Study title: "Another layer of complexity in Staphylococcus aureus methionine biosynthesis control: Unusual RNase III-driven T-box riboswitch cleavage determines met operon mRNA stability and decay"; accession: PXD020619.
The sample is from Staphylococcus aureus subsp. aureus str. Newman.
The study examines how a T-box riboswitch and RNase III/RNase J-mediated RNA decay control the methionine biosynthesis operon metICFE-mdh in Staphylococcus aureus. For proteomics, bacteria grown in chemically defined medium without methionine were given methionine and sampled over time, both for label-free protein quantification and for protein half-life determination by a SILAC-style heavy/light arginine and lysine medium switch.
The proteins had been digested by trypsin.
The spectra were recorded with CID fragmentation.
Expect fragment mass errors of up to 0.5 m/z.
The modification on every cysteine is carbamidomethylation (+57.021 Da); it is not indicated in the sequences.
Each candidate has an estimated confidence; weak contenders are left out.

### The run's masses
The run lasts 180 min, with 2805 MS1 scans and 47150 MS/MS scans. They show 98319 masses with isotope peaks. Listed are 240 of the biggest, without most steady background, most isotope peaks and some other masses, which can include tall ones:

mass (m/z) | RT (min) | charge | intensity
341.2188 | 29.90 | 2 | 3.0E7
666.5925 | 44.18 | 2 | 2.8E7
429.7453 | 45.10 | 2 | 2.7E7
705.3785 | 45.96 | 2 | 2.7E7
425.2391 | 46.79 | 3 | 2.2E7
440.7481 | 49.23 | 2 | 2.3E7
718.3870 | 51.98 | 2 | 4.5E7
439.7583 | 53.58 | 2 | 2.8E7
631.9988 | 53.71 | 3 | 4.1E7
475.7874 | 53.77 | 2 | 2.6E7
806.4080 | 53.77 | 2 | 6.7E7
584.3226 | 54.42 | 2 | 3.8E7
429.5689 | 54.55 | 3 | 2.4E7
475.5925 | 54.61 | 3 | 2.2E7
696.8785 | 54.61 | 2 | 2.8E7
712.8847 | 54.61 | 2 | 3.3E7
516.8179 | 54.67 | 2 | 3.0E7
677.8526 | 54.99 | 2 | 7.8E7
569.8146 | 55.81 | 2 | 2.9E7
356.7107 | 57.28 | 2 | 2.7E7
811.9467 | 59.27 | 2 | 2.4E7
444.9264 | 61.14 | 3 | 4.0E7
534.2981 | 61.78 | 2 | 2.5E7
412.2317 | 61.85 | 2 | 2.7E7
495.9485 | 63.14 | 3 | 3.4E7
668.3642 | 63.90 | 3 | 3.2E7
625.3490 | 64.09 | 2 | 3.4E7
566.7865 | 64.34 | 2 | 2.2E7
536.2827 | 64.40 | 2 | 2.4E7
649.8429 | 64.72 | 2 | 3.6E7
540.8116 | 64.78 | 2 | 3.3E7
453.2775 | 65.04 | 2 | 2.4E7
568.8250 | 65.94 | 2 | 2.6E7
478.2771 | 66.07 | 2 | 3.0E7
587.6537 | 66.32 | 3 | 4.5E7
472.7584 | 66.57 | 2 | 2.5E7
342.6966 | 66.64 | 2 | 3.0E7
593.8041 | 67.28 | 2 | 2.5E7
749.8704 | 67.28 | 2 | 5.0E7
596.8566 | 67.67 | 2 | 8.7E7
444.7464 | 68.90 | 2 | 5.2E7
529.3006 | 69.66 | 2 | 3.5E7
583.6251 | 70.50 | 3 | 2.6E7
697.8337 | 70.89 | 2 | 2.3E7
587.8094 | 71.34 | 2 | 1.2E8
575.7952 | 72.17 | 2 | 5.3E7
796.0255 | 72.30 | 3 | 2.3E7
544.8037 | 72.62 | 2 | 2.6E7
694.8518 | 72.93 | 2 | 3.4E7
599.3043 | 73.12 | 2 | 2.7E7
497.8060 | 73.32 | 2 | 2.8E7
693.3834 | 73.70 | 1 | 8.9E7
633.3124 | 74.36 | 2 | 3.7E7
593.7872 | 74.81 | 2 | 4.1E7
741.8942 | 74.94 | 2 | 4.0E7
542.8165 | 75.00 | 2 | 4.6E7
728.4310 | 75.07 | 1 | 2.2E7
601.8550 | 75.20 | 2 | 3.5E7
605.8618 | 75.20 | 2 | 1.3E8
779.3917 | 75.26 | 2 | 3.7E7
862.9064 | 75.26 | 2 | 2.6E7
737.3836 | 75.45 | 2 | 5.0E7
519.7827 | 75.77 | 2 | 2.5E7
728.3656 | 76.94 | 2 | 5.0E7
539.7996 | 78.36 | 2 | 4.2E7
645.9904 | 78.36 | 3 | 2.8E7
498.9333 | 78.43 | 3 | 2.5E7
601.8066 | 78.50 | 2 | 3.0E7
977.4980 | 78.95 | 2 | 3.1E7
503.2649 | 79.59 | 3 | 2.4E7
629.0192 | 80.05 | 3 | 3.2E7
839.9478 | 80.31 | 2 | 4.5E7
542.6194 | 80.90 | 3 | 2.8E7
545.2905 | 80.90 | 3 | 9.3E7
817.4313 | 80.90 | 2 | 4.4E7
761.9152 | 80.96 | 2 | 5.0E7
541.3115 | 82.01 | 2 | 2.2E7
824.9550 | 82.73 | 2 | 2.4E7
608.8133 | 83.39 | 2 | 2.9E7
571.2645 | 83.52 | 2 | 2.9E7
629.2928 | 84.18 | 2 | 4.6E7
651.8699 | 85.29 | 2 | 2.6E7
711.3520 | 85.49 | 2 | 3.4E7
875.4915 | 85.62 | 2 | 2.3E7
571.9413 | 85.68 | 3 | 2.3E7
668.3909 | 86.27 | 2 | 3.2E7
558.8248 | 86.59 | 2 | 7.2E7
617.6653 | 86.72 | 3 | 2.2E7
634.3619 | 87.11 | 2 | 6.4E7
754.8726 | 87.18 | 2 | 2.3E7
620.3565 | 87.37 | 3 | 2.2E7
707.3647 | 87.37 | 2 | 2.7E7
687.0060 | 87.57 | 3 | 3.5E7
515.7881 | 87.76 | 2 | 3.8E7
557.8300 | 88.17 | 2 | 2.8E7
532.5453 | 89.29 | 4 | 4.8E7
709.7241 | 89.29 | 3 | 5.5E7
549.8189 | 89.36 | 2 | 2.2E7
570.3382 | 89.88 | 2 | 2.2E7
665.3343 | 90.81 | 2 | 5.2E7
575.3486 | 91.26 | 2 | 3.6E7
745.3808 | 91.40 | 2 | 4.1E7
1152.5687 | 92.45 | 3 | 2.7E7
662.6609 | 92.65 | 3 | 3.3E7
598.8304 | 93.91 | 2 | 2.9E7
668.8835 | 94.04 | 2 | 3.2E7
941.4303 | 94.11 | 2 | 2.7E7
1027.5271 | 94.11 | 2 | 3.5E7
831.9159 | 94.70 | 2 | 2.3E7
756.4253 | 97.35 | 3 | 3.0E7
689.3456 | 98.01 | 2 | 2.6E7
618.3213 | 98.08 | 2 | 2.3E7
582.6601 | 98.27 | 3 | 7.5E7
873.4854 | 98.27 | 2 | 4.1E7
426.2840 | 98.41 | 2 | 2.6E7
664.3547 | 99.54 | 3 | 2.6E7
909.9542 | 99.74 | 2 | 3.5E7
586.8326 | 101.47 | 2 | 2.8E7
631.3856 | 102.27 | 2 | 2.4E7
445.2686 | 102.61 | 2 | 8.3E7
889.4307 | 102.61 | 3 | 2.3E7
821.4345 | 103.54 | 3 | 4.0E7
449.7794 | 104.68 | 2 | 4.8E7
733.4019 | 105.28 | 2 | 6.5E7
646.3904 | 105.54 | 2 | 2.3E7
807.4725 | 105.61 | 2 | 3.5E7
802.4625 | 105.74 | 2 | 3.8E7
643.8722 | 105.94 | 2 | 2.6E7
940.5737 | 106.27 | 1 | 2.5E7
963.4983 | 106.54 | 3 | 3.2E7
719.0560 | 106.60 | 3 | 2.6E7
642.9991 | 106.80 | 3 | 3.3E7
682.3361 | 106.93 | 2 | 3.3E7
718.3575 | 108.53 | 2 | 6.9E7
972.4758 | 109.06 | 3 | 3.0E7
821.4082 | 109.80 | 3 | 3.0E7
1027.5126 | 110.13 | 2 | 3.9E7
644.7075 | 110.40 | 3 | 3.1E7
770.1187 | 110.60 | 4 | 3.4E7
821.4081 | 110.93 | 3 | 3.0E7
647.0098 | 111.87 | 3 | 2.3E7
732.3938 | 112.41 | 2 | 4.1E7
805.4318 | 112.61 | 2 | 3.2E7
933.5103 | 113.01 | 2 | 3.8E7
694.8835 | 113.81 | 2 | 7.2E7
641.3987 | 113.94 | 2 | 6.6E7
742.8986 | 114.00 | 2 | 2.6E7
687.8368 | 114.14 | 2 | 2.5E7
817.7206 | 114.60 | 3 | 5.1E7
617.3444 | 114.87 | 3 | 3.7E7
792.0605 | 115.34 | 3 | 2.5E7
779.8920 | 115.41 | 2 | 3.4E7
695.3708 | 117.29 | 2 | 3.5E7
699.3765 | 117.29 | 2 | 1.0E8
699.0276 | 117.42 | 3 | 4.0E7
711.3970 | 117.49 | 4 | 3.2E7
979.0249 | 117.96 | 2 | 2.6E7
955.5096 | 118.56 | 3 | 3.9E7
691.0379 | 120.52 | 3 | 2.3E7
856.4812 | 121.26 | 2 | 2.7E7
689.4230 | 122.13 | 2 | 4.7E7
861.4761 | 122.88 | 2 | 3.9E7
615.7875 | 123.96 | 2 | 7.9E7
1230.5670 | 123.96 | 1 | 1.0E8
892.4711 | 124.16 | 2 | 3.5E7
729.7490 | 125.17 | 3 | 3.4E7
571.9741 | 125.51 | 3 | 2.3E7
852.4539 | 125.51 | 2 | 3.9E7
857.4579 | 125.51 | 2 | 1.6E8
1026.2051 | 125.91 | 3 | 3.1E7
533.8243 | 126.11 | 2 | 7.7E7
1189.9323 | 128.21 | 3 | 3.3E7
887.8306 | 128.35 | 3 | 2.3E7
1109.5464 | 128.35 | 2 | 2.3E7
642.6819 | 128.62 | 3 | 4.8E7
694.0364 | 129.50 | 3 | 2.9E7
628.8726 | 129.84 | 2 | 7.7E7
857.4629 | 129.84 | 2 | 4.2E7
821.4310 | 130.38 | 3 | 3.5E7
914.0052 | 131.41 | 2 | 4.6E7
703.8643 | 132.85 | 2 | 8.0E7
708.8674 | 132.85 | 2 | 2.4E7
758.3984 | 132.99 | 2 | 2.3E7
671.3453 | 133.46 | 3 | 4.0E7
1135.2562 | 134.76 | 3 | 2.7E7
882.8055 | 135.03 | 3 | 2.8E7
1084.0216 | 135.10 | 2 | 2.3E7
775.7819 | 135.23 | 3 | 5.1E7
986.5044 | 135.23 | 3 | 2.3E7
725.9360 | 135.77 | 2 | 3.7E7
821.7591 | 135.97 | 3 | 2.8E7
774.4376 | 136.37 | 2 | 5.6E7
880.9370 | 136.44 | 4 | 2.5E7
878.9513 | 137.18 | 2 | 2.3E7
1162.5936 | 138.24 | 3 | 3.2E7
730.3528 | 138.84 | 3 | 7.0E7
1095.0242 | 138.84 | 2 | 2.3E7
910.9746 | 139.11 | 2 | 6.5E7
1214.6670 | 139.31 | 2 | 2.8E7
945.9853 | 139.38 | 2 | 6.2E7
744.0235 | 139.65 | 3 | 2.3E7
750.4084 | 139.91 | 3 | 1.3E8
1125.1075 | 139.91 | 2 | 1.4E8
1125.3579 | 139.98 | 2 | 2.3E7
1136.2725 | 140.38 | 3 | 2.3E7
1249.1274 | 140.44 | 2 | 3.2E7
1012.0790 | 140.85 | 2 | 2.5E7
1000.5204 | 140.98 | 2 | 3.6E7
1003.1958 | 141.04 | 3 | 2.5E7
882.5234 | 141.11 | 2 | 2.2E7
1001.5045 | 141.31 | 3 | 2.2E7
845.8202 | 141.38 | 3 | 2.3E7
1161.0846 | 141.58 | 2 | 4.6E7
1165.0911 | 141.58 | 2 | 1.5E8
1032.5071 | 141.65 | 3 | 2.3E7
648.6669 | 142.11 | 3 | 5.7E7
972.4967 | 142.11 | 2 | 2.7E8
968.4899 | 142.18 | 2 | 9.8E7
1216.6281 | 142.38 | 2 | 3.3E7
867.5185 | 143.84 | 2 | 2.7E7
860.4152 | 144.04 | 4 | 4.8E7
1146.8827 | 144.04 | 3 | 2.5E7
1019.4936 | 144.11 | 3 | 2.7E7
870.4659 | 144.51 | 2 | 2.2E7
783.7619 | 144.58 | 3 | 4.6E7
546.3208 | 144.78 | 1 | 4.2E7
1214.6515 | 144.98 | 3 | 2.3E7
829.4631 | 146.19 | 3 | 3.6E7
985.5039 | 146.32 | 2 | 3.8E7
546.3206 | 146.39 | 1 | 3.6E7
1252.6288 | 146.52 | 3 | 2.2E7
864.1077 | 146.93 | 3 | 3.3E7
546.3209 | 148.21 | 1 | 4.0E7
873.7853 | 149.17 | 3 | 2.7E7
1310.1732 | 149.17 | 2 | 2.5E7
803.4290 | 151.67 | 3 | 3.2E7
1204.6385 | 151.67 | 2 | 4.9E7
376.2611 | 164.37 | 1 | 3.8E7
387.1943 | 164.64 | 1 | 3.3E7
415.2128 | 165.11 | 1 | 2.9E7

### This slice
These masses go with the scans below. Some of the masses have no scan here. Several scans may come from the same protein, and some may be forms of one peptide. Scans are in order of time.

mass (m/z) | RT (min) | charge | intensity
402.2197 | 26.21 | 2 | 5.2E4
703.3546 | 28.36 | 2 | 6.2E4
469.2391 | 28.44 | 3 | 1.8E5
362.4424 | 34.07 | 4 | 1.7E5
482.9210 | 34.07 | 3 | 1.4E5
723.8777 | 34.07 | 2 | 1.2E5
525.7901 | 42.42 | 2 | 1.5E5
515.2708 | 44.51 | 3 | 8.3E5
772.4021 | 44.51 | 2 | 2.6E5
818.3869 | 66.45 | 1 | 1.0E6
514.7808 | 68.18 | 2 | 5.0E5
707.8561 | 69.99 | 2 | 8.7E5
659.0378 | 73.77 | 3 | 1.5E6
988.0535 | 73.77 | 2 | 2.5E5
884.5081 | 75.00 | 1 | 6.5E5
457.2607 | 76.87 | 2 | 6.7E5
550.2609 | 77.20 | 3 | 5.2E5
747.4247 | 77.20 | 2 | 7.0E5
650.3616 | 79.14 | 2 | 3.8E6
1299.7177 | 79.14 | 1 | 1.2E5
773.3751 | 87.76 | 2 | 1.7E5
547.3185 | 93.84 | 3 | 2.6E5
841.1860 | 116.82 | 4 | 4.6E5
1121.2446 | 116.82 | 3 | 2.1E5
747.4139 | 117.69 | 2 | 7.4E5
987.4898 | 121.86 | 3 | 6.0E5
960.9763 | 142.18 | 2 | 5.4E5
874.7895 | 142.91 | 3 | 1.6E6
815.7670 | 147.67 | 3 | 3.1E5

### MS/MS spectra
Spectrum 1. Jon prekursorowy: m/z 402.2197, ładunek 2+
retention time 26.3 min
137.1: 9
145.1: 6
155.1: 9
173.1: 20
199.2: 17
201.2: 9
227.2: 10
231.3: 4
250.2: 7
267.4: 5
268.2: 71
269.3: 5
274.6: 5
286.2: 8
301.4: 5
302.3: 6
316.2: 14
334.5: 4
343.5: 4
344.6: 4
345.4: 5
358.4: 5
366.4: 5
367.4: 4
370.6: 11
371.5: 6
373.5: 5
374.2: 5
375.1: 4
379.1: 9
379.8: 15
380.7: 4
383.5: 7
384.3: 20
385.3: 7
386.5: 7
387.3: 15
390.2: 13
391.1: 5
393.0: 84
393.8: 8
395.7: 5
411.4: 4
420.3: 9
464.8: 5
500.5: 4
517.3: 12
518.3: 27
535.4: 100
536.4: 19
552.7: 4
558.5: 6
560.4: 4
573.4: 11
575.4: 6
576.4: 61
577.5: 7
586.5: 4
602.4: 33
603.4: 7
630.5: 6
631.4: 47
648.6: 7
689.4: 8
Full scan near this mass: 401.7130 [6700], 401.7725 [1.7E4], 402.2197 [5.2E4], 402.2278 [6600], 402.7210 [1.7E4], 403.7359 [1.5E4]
Proposed peptides:
1. TAIMTTR[Label:13C(6)15N(4)] (fairly confident)
From: Glutamate racemase (murI, A6QG53)
Labelled peaks: 393.0 precursor-H2O 2+, 268.2 b3-H2O, 631.4 y5, 518.3 y4 or b5, 173.1 b2, 387.3 y3, 316.2 y5 2+, 155.1 b2-H2O, 286.2 y2 or b3, 145.1 a2

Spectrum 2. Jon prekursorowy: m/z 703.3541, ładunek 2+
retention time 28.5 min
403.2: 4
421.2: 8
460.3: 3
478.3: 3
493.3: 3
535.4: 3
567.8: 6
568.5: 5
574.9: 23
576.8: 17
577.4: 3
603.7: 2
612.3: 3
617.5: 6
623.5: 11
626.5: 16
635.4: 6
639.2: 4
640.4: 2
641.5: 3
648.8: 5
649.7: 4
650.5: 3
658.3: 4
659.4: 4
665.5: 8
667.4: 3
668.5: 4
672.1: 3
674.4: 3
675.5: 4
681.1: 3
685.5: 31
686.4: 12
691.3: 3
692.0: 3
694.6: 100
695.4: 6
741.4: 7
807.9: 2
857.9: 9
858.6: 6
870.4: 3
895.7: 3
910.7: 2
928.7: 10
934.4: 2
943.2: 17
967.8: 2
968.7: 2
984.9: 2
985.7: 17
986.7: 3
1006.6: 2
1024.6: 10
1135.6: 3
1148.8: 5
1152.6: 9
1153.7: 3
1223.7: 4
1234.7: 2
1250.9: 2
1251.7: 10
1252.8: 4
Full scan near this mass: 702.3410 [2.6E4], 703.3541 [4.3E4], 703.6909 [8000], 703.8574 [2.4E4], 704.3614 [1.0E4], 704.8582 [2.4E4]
Proposed peptides:
1. CPYGPR[Label:13C(6)15N(4)]PGEQVK[Label:13C(6)15N(2)] (confident)
From: Glutamate racemase (murI, A6QG53)
Labelled peaks: 694.6 precursor-H2O 2+, 574.9 y10 2+, 985.7 y9, 626.5 b11 2+, 623.5 y11 2+, 1251.7 b11, 1024.6 b9, 928.7 y8, 1152.6 b10, 665.5 y6, 421.2 b3, 741.4 b6, 1148.8 y10, 568.5 y5, 403.2 b3-H2O, 1223.7 a11, 1252.8 b11 isotope, 478.3 b4, 460.3 b4-H2O, 986.7 y9 isotope, 1135.6 b10-NH3, 1153.7 b10 isotope, 895.7 b8, 910.7 y8-H2O, 1006.6 b9-H2O, 1234.7 b11-NH3

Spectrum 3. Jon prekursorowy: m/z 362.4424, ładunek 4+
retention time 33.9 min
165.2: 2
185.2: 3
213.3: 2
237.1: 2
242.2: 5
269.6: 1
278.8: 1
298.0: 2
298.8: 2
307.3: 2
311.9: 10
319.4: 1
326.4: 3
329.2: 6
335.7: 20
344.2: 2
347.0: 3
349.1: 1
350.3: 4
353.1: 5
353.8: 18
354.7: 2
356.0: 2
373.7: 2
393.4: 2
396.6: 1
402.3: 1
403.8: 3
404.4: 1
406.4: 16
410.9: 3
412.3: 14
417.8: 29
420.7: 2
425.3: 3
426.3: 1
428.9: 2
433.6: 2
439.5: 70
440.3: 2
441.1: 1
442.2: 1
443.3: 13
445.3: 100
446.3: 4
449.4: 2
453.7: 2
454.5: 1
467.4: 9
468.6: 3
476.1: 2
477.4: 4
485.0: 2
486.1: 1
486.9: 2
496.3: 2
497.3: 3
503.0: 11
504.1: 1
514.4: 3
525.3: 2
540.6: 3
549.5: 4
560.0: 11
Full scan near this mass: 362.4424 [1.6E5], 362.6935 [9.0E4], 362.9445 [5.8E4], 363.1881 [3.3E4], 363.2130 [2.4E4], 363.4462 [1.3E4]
Proposed peptides:
1. IVHEAFHVANSGR[Label:13C(6)15N(4)] (confident)
From: Acetolactate synthase (ilvB, A0A0H3K9N7)
Labelled peaks: 445.3 y12 3+, 417.8 b7 2+, 335.7 b9 3+, 412.3 y11 3+, 443.3 y4, 503.0 b9 2+, 560.0 b10 2+, 311.9 b8 3+, 467.4 b8 2+, 329.2 y3, 242.2 y2, 549.5 y10 2+, 350.3 b3, 514.4 y5, 449.4 y8 2+

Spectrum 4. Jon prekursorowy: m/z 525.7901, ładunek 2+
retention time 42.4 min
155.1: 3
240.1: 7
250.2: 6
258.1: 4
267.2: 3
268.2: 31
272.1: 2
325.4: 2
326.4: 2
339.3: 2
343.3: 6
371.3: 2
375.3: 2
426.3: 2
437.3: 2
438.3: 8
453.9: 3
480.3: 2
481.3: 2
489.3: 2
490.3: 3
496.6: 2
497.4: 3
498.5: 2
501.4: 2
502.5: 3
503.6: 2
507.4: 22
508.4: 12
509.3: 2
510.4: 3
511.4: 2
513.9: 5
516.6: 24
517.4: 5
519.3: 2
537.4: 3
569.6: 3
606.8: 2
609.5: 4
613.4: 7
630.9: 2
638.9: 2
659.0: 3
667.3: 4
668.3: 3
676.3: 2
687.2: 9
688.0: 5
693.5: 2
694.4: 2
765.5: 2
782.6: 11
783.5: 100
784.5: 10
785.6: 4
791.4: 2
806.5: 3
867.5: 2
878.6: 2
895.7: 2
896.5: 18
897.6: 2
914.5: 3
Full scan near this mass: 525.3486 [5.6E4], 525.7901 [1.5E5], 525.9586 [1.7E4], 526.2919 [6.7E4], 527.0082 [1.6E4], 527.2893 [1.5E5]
Proposed peptides:
1. VR[Label:13C(6)15N(4)]GDVMDLK[Label:13C(6)15N(2)] (confident)
From: L-lactate dehydrogenase 1 (ldh1, A6QDL6)
Labelled peaks: 783.5 b7, 268.2 y2, 516.6 precursor-H2O 2+, 896.5 b8, 784.5 b7 isotope, 438.3 b4, 613.4 y5, 497.4 y4-NH3, 155.1 y1, 537.4 b5, 897.6 b8 isotope, 765.5 b7-H2O

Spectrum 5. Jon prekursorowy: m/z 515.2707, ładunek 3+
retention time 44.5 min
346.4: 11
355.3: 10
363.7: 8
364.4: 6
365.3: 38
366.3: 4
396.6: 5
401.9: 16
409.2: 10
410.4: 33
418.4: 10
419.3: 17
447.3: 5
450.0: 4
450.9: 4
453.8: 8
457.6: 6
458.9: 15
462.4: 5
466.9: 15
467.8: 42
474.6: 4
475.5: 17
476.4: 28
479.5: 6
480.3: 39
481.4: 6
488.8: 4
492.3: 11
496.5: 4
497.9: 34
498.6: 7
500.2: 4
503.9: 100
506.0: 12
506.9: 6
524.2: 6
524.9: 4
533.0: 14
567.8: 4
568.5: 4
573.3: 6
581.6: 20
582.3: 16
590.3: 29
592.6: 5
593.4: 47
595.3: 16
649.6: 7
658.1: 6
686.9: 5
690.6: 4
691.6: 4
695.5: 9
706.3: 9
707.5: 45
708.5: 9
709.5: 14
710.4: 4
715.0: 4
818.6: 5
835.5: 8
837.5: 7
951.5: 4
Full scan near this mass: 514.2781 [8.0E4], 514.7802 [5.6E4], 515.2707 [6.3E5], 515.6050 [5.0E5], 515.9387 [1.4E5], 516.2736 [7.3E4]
Proposed peptides:
1. TQHEVNQNIDPLK[Label:13C(6)15N(2)] (confident)
From: Acetolactate synthase (ilvB, A0A0H3K9N7)
Labelled peaks: 593.4 y5, 707.5 y6, 480.3 y4, 365.3 y3, 410.4 b7-H2O 2+, 590.3 b10 2+, 476.4 b8 2+, 419.3 b7 2+, 475.5 y8 2+, 595.3 b5, 709.5 b6, 533.0 b9 2+, 346.4 b6-H2O 2+, 418.4 y7 2+, 355.3 b6 2+, 708.5 y6 isotope, 695.5 b12 2+, 835.5 y7, 837.5 b7, 481.4 y4 isotope, 462.4 y4-H2O, 524.9 y9 2+, 951.5 b8, 366.3 y3 isotope, 710.4 b6 isotope

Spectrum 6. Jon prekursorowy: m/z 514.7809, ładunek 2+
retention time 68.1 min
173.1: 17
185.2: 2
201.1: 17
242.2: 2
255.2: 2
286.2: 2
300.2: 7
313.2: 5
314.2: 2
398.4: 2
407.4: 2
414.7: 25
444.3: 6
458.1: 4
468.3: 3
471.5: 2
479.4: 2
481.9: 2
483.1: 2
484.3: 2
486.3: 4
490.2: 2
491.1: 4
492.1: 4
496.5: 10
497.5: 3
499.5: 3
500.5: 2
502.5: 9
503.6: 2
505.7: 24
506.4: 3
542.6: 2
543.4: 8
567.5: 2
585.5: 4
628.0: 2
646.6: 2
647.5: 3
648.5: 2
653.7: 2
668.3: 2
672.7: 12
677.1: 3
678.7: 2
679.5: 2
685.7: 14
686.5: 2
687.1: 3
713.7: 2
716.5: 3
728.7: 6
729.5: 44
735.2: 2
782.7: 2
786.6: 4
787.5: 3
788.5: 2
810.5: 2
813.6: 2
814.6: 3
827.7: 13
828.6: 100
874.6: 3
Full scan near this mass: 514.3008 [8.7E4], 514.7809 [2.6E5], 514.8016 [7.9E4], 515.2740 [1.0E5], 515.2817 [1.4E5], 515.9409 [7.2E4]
Proposed peptides:
1. SIVGEVMASK[Label:13C(6)15N(2)] (confident)
From: L-lactate dehydrogenase 1 (ldh1, A6QDL6)
Labelled peaks: 828.6 y8, 729.5 y7, 414.7 y8 2+, 505.7 precursor-H2O 2+, 173.1 a2, 201.1 b2, 672.7 y6, 543.4 y5, 300.2 b3, 444.3 y4, 313.2 y3, 585.5 b6, 486.3 b5, 468.3 b5-H2O, 716.5 b7, 874.6 b9, 242.2 y2, 567.5 b6-H2O

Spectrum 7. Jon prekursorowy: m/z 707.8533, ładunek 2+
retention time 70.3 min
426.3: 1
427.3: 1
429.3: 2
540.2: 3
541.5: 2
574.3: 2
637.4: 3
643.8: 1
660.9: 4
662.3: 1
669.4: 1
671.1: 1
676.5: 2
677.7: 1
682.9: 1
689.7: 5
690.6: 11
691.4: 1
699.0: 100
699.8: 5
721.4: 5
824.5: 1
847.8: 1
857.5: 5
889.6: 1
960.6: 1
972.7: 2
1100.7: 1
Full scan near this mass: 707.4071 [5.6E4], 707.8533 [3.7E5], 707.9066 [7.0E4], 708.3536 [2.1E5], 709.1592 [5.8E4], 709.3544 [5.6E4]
Proposed peptides:
1. QWQDK[Label:13C(6)15N(2)]FFNQR[Label:13C(6)15N(4)] (confident)
From: Acetolactate synthase (ilvB, A0A0H3K9N7)
Labelled peaks: 699.0 precursor-H2O 2+, 857.5 y6, 721.4 y5, 540.2 b4-H2O, 574.3 y4, 427.3 y3

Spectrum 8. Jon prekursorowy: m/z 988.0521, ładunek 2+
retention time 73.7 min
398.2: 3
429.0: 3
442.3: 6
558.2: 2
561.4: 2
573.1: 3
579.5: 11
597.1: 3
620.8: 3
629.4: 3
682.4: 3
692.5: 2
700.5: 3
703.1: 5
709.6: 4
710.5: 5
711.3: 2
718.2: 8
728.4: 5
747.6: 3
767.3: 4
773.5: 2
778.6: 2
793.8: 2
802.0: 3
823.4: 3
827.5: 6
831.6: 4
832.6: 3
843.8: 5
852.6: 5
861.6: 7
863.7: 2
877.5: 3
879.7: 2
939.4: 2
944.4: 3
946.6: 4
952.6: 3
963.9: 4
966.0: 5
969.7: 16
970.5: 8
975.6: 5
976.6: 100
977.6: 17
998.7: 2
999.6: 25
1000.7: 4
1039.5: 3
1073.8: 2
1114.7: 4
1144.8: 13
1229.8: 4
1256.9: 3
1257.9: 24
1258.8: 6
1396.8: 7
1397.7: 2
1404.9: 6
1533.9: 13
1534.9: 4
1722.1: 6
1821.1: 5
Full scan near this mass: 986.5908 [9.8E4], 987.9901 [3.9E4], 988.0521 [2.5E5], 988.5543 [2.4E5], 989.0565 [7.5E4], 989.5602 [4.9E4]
Proposed peptides:
1. VVITR[Label:13C(6)15N(4)]PANDPALFESTVK[Label:13C(6)15N(2)] (confident)
From: Uncharacterized protein (NWMN_2002, A0A0H3K9L8)
Labelled peaks: 976.6 b9, 999.6 y9, 1257.9 b12, 977.6 b9 isotope, 1144.8 b11, 1533.9 b14, 579.5 b5, 1396.8 y13, 861.6 b8, 442.3 y4, 1722.1 b16, 1404.9 b13, 1258.8 b12 isotope, 1821.1 b17, 1114.7 y10, 1000.7 y9 isotope, 831.6 y7, 1534.9 b14 isotope, 700.5 y6-H2O, 747.6 b7, 561.4 b5-H2O, 1397.7 y13 isotope, 1073.8 b10

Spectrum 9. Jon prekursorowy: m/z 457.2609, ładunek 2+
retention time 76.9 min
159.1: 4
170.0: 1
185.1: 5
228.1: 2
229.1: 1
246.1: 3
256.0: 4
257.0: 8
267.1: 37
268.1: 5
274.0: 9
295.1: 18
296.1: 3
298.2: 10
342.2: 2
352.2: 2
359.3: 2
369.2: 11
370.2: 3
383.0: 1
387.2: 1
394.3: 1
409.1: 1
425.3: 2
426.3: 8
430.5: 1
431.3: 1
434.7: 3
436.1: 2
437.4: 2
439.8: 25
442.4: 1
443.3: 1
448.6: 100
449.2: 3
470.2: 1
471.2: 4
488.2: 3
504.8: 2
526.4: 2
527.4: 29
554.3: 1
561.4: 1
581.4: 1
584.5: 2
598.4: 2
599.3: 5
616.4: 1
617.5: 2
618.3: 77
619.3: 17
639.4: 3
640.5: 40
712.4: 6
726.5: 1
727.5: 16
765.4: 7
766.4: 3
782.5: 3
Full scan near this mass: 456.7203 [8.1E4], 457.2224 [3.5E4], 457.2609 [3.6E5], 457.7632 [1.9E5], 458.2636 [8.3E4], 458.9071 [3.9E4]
Proposed peptides:
1. WSITQLR[Label:13C(6)15N(4)] (leaning)
2. WSITQIR[Label:13C(6)15N(4)] (doubtful)
The sequence fits with Ile and with Leu.
From: Uncharacterized protein (NWMN_0990, A0A0H3K812)
Labelled peaks under the best match: 448.6 precursor-H2O 2+, 640.5 y5, 527.4 y4, 727.5 y6, 369.2 b3-H2O, 298.2 y2, 274.0 b2, 426.3 y3, 712.4 b6-NH3, 599.3 b5-NH3, 185.1 y1, 246.1 a2, 488.2 b4

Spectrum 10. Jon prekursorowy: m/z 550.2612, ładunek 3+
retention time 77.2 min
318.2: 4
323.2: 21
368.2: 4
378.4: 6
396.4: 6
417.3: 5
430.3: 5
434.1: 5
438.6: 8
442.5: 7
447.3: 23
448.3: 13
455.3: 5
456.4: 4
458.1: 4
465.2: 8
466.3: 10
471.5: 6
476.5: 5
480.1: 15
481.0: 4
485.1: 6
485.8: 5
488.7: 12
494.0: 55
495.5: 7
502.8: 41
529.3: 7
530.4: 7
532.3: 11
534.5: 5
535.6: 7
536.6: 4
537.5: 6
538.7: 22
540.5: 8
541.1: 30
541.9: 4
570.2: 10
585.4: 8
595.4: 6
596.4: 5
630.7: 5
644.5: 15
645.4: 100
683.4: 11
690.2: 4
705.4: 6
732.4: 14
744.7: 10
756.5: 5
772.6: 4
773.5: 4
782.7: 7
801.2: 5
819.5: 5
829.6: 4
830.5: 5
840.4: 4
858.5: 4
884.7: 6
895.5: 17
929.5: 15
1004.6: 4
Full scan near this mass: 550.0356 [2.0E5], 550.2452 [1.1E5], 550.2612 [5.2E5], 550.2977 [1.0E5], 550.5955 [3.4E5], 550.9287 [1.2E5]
Proposed peptides:
1. FSHSVFNGQPDFMK[Label:13C(6)15N(2)] (tentative)
From: Acetolactate synthase (ilvB, A0A0H3K9N7), if the peptide is right
Labelled peaks: 645.4 y5, 494.0 b9-H2O 2+, 502.8 b9 2+, 323.2 y5 2+, 438.6 b8 2+, 705.4 b6, 819.5 b7, 830.5 y7, 1004.6 b9

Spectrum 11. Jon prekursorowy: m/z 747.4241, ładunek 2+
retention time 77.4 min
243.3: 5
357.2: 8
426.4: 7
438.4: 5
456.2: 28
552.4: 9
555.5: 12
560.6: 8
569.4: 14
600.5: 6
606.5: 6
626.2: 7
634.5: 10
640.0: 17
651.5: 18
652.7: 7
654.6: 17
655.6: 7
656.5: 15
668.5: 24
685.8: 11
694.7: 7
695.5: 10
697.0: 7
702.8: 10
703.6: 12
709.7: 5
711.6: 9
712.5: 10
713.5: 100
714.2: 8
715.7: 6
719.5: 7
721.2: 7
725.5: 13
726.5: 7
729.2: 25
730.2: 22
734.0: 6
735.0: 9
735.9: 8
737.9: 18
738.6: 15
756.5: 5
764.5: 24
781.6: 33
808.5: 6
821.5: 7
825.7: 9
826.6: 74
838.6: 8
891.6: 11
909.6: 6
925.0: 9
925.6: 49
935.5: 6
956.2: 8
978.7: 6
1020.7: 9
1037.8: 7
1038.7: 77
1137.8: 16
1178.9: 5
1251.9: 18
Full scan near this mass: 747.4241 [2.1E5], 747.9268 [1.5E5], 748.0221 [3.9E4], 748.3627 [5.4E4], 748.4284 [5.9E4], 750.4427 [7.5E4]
Proposed peptides:
1. NQNVLVLGTEGTIK[Label:13C(6)15N(2)] (confident)
From: Glutamate racemase (murI, A6QG53)
Labelled peaks: 713.5 y7, 1038.7 y10, 826.6 y8, 925.6 y9, 781.6 b7, 456.2 b4, 668.5 b6, 764.5 b7-NH3, 1251.9 y12, 651.5 b6-NH3, 1137.8 y11, 656.5 y6, 738.6 precursor-H2O 2+, 569.4 b5, 555.5 y5, 695.5 y7-H2O, 552.4 b5-NH3, 560.6 y11-H2O 2+, 838.6 b8, 821.5 b8-NH3, 426.4 y4, 808.5 y8-H2O, 243.3 b2, 438.4 b4-H2O

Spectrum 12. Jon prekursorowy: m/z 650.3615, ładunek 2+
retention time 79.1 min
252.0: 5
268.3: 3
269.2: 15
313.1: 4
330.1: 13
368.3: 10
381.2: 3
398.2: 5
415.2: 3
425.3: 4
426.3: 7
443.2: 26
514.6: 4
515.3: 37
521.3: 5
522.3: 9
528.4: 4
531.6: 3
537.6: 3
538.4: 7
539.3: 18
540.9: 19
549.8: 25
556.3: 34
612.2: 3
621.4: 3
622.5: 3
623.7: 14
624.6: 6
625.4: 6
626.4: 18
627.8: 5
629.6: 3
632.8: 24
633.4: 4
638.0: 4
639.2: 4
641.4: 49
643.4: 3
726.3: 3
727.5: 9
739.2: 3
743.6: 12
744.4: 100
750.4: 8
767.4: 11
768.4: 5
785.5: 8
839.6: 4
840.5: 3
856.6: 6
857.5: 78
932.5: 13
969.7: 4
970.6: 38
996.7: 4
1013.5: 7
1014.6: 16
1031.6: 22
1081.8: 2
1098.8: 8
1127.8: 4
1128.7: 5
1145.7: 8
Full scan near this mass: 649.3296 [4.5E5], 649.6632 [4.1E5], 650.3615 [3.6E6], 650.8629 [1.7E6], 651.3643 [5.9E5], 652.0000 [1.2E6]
Proposed peptides:
1. SNQLLTQFVNK[Label:13C(6)15N(2)] (confident)
From: Acetolactate synthase (ilvB, A0A0H3K9N7)
Labelled peaks: 744.4 y6, 857.5 y7, 641.4 precursor-H2O 2+, 970.6 y8, 515.3 y4, 556.3 b5, 443.2 b4, 549.8 y9 2+, 1031.6 b9, 540.9 y9-H2O 2+, 626.4 y5-NH3, 539.3 b5-NH3, 1014.6 b9-NH3, 269.2 y2, 932.5 b8, 330.1 b3, 767.4 b7-H2O, 368.3 y3, 727.5 y6-NH3, 1098.8 y9, 785.5 b7, 1145.7 b10, 426.3 b4-NH3, 1013.5 b9-H2O, 538.4 b5-H2O, 625.4 y5-H2O, 313.1 b3-NH3, 839.6 y7-H2O, 528.4 a5, 425.3 b4-H2O, 643.4 y5, 415.2 a4

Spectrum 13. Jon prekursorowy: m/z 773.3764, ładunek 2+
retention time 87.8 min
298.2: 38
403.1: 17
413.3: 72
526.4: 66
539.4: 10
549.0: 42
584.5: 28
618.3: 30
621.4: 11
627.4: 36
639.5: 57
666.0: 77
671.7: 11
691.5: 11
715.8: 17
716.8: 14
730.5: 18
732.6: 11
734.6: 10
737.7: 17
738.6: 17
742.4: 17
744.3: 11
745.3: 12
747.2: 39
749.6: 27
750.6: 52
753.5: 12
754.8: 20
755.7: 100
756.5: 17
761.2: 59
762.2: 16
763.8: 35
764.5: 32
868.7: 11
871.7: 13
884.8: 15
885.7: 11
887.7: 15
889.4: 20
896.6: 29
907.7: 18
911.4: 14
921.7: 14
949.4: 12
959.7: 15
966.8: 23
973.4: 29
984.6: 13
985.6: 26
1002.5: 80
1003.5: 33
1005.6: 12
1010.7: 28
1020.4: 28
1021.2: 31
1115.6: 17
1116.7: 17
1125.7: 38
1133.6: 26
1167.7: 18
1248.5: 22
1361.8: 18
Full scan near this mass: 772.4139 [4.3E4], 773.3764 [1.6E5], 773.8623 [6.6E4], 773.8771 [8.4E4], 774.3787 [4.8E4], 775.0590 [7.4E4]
Proposed peptides:
1. EYQDNEQLLDIR[Label:13C(6)15N(4)] (confident)
From: Uncharacterized protein (NWMN_2002, A0A0H3K9L8)
Labelled peaks: 1002.5 b8-H2O, 413.3 y3, 526.4 y4, 639.5 y5, 1125.7 y9, 298.2 y2, 627.4 y10 2+, 1003.5 b8-H2O isotope, 764.5 precursor-H2O 2+, 896.6 y7, 1010.7 y8, 1020.4 b8, 1133.6 b9, 1248.5 b10, 889.4 b7-H2O, 1361.8 b11, 403.1 b3-H2O, 1115.6 b9-H2O

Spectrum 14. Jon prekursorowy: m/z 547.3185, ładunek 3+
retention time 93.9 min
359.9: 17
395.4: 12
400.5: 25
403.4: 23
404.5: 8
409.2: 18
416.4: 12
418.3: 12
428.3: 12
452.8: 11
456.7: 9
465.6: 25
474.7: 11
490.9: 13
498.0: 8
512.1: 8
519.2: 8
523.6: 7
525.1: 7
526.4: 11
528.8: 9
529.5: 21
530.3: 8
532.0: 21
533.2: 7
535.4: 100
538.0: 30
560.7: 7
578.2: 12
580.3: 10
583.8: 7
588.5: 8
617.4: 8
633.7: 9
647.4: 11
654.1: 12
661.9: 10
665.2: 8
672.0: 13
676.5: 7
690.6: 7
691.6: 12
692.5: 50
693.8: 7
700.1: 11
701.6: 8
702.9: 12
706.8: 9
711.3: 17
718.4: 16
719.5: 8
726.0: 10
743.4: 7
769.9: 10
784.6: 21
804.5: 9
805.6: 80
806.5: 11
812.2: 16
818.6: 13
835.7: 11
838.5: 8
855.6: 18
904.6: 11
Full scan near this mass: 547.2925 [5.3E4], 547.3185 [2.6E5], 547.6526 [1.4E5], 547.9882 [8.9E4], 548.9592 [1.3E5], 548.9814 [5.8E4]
Proposed peptides:
1. QLK[Label:13C(6)15N(2)]QETVLNLFYK[Label:13C(6)15N(2)] (confident)
From: Uncharacterized protein (NWMN_2580, A0A0H3KAX6)
Labelled peaks: 805.6 y6, 692.5 y5, 403.4 y6 2+, 532.0 b9 2+, 418.3 b7 2+, 578.2 y4, 835.7 b7, 700.1 y11 2+, 904.6 y7, 806.5 y6 isotope, 452.8 y7 2+, 661.9 b11 2+, 588.5 b10 2+, 617.4 b5-H2O, 743.4 b12 2+

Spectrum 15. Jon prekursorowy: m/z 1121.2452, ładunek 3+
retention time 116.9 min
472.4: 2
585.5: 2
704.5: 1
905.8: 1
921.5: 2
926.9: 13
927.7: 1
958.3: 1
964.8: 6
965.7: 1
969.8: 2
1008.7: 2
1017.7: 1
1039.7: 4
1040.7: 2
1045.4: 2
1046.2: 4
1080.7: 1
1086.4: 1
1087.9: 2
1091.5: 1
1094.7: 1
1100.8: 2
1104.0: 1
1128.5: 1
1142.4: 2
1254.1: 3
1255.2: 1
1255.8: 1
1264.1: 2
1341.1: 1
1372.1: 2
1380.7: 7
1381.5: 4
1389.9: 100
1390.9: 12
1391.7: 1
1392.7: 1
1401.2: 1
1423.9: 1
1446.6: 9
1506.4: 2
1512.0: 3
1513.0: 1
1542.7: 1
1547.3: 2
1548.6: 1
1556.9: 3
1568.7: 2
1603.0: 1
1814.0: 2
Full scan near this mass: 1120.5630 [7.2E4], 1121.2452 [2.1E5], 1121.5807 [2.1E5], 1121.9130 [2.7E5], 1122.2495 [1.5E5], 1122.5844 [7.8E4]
Proposed peptides:
1. LNLMIPSSSHLIELYNICSHPQANIYTPK[Label:13C(6)15N(2)] (fairly confident)
From: Uncharacterized protein (NWMN_2580, A0A0H3KAX6)
Labelled peaks: 926.9 y24 3+, 1039.7 y9, 1254.1 y21 2+, 1814.0 y15, 1040.7 y9 isotope

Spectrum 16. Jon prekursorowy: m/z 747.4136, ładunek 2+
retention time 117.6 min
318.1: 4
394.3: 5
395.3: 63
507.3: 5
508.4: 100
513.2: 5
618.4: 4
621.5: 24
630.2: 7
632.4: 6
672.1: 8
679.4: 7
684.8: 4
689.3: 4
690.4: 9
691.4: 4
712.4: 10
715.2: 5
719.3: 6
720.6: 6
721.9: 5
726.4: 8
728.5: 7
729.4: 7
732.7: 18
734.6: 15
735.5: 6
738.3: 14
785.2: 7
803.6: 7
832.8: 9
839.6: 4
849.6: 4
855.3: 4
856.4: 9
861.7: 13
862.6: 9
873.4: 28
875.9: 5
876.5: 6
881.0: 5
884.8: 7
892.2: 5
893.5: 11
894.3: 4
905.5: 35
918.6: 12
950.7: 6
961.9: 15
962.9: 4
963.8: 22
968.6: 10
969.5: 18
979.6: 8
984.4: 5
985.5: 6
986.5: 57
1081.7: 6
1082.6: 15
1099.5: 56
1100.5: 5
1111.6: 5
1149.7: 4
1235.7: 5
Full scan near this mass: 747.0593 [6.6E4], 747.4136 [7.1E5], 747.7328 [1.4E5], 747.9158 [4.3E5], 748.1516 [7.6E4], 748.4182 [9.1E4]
Proposed peptides: unknown

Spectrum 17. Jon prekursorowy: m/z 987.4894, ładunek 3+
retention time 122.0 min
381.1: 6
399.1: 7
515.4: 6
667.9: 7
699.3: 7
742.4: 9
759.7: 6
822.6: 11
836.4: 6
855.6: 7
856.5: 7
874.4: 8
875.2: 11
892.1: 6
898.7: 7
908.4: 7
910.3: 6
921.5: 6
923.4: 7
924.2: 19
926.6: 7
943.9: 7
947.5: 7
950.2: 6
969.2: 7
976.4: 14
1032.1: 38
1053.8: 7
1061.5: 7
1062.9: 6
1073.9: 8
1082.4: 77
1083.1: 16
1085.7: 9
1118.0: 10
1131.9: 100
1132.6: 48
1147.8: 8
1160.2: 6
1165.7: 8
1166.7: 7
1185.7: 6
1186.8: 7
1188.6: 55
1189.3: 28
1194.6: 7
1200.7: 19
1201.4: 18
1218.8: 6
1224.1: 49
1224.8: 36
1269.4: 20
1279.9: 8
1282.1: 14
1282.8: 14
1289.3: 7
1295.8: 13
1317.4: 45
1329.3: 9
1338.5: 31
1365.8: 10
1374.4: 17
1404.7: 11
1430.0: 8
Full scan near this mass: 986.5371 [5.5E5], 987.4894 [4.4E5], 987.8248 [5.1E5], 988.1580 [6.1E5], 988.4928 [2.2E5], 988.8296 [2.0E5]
Proposed peptides: not identified

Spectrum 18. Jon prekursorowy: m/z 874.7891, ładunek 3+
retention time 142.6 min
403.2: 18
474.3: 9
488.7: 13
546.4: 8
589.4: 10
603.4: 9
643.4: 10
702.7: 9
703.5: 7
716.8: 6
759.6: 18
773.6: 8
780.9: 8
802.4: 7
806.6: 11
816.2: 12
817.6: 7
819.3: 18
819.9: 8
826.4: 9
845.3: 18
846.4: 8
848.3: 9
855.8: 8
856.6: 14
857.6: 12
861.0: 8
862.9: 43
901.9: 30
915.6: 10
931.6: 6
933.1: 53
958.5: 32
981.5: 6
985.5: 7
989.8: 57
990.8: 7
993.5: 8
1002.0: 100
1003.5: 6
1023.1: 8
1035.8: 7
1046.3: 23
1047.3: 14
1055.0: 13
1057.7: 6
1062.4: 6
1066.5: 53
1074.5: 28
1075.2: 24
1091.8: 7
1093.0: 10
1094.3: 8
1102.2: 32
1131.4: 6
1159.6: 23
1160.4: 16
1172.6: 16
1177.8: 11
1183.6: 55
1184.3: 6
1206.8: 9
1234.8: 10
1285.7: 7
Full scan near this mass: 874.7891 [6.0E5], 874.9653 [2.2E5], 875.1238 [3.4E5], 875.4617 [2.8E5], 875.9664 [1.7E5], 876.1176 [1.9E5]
Proposed peptides:
1. QQYAESLLEQLIDDGLSGEELK[Label:13C(6)15N(2)]K[Label:13C(6)15N(2)] (confident)
From: Uncharacterized protein (NWMN_2002, A0A0H3K9L8)
Labelled peaks: 1002.0 y18 2+, 1183.6 y21 2+, 1066.5 y19 2+, 1102.2 y20 2+, 958.5 y17 2+, 901.9 y16 2+, 1074.5 y10-NH3, 845.3 y15 2+, 403.2 b3-NH3 or y11 3+, 1172.6 b10-H2O, 806.6 y7, 1234.8 b22 2+, 643.4 b11-H2O 2+, 474.3 b4-NH3, 1206.8 y11, 780.9 y14 2+, 546.4 y10 2+, 802.4 b7-H2O, 1091.8 y10, 1285.7 b11-H2O, 1062.4 b9, 1057.7 y19-H2O 2+, 716.8 y13 2+

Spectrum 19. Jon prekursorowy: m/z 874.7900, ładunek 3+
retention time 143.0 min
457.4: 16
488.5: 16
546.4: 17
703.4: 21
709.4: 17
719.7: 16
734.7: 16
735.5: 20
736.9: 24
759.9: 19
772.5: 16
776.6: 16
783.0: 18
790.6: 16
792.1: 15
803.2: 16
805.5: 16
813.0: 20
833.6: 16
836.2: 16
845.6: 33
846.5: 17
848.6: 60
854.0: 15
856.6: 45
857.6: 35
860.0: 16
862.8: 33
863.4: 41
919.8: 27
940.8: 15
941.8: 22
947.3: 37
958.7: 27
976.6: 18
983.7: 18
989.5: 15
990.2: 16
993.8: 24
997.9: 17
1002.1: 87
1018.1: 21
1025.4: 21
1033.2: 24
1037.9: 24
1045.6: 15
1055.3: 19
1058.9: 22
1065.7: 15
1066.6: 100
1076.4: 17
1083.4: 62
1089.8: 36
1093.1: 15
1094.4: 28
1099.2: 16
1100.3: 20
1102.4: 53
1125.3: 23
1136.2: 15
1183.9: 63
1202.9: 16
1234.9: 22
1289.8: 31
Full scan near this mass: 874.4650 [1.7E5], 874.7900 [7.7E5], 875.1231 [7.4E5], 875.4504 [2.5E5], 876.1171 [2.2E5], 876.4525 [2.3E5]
The same precursor as scan 18 and at about the same time. Recurring here: that scan's b22 2+, y10 2+, y15 2+, y17 2+, y18 2+, y19 2+, y20 2+ and y21 2+.
Proposed peptides:
1. QQYAESLLEQLIDDGLSGEELK[Label:13C(6)15N(2)]K[Label:13C(6)15N(2)] (confident)
From: Uncharacterized protein (NWMN_2002, A0A0H3K9L8)
Labelled peaks: 1066.6 y19 2+, 1002.1 y18 2+, 1183.9 y21 2+, 1102.4 y20 2+, 845.6 y15 2+, 958.7 y17 2+, 1234.9 b22 2+, 976.6 y9, 546.4 y10 2+, 1045.6 b19 2+

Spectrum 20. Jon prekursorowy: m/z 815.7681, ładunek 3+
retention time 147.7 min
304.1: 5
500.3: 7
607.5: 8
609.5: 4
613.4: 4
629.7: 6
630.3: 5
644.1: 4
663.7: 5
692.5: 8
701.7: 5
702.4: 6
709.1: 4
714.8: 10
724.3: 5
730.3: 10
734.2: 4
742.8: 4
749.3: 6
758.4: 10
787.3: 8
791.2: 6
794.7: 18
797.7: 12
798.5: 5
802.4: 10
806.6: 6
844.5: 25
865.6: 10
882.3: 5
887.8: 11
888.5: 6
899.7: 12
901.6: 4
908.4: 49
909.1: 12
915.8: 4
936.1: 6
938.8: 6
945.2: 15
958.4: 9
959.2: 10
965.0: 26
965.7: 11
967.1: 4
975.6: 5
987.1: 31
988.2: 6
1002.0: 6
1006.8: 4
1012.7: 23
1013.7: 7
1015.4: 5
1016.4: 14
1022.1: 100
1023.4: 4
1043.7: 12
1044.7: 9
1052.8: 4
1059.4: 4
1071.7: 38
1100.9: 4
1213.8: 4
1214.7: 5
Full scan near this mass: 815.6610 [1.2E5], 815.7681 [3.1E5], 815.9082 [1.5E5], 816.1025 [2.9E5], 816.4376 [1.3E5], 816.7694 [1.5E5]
Proposed peptides:
1. DGMVNLQDIVEDIVIIEK[Label:13C(6)15N(2)]PMR[Label:13C(6)15N(4)] (fairly confident)
From: Uncharacterized protein (NWMN_0990, A0A0H3K812)
Labelled peaks: 1022.1 y17 2+, 908.4 y15 2+, 1071.7 y18 2+, 965.0 y16 2+, 844.5 y14 2+, 899.7 y15-H2O 2+, 714.8 y18 3+, 730.3 y12 2+ or a7, 758.4 b7, 958.4 a9, 787.3 y13 2+, 500.3 b5-NH3, 630.3 b6, 304.1 b3, 613.4 b6-NH3

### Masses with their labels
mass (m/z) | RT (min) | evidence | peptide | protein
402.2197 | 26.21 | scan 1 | TAIMTTR[Label:13C(6)15N(4)] | murI
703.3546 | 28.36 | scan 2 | CPYGPR[Label:13C(6)15N(4)]PGEQVK[Label:13C(6)15N(2)] | murI
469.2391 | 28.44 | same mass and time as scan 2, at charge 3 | CPYGPR[Label:13C(6)15N(4)]PGEQVK[Label:13C(6)15N(2)] | murI
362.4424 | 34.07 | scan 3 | IVHEAFHVANSGR[Label:13C(6)15N(4)] | ilvB
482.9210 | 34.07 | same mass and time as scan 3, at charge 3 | IVHEAFHVANSGR[Label:13C(6)15N(4)] | ilvB
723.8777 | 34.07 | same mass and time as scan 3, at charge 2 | IVHEAFHVANSGR[Label:13C(6)15N(4)] | ilvB
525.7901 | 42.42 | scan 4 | VR[Label:13C(6)15N(4)]GDVMDLK[Label:13C(6)15N(2)] | ldh1
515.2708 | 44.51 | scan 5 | TQHEVNQNIDPLK[Label:13C(6)15N(2)] | ilvB
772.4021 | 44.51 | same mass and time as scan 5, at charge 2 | TQHEVNQNIDPLK[Label:13C(6)15N(2)] | ilvB
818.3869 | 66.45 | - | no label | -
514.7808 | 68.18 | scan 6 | SIVGEVMASK[Label:13C(6)15N(2)] | ldh1
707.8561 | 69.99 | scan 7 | QWQDK[Label:13C(6)15N(2)]FFNQR[Label:13C(6)15N(4)] | ilvB
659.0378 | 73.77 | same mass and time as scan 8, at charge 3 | VVITR[Label:13C(6)15N(4)]PANDPALFESTVK[Label:13C(6)15N(2)] | Uncharacterized protein (A0A0H3K9L8)
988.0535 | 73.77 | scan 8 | VVITR[Label:13C(6)15N(4)]PANDPALFESTVK[Label:13C(6)15N(2)] | Uncharacterized protein (A0A0H3K9L8)
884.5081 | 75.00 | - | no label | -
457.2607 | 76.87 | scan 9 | WSITQLR[Label:13C(6)15N(4)] (I or L uncertain) | Uncharacterized protein (A0A0H3K812)
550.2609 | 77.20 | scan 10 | FSHSVFNGQPDFMK[Label:13C(6)15N(2)] (uncertain) | ilvB, if the peptide is right
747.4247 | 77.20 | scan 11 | NQNVLVLGTEGTIK[Label:13C(6)15N(2)] | murI
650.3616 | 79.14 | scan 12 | SNQLLTQFVNK[Label:13C(6)15N(2)] | ilvB
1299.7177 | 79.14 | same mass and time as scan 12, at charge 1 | SNQLLTQFVNK[Label:13C(6)15N(2)] | ilvB
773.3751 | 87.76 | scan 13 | EYQDNEQLLDIR[Label:13C(6)15N(4)] | Uncharacterized protein (A0A0H3K9L8)
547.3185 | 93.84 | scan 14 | QLK[Label:13C(6)15N(2)]QETVLNLFYK[Label:13C(6)15N(2)] | Uncharacterized protein (A0A0H3KAX6)
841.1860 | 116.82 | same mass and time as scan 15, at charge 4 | LNLMIPSSSHLIELYNICSHPQANIYTPK[Label:13C(6)15N(2)] | Uncharacterized protein (A0A0H3KAX6)
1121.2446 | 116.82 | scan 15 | LNLMIPSSSHLIELYNICSHPQANIYTPK[Label:13C(6)15N(2)] | Uncharacterized protein (A0A0H3KAX6)
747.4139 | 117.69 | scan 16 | no label | -
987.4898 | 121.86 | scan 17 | no label | -
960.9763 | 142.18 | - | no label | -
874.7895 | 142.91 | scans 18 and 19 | QQYAESLLEQLIDDGLSGEELK[Label:13C(6)15N(2)]K[Label:13C(6)15N(2)] | Uncharacterized protein (A0A0H3K9L8)
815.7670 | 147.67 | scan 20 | DGMVNLQDIVEDIVIIEK[Label:13C(6)15N(2)]PMR[Label:13C(6)15N(4)] | Uncharacterized protein (A0A0H3K812)

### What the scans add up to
- Scans 1, 2 and 11: 3 peptides of Glutamate racemase (murI, A6QG53). These scans cover residues 39-50 and 101-121 of its 266 residues.
- Scans 3, 5, 7 and 12: 4 peptides of Acetolactate synthase (ilvB, A0A0H3K9N7). These scans cover residues 4-16, 171-183, 250-260 and 506-515 of its 589 residues. Scan 10 may belong here too.
- Scans 4 and 6: 2 peptides of L-lactate dehydrogenase 1 (ldh1, A6QDL6). These scans cover residues 44-52 and 105-114 of its 317 residues.
- Scans 8, 13, 18 and 19: 3 peptides of Uncharacterized protein (NWMN_2002, A0A0H3K9L8). These scans cover residues 75-104 and 126-148 of its 167 residues.
- Scans 9 and 20: 2 peptides of Uncharacterized protein (NWMN_0990, A0A0H3K812). These scans cover residues 3-9 and 109-129 of its 185 residues.
- Scans 14 and 15: 2 peptides of Uncharacterized protein (NWMN_2580, A0A0H3KAX6). These scans cover residues 7-35 and 83-95 of its 165 residues.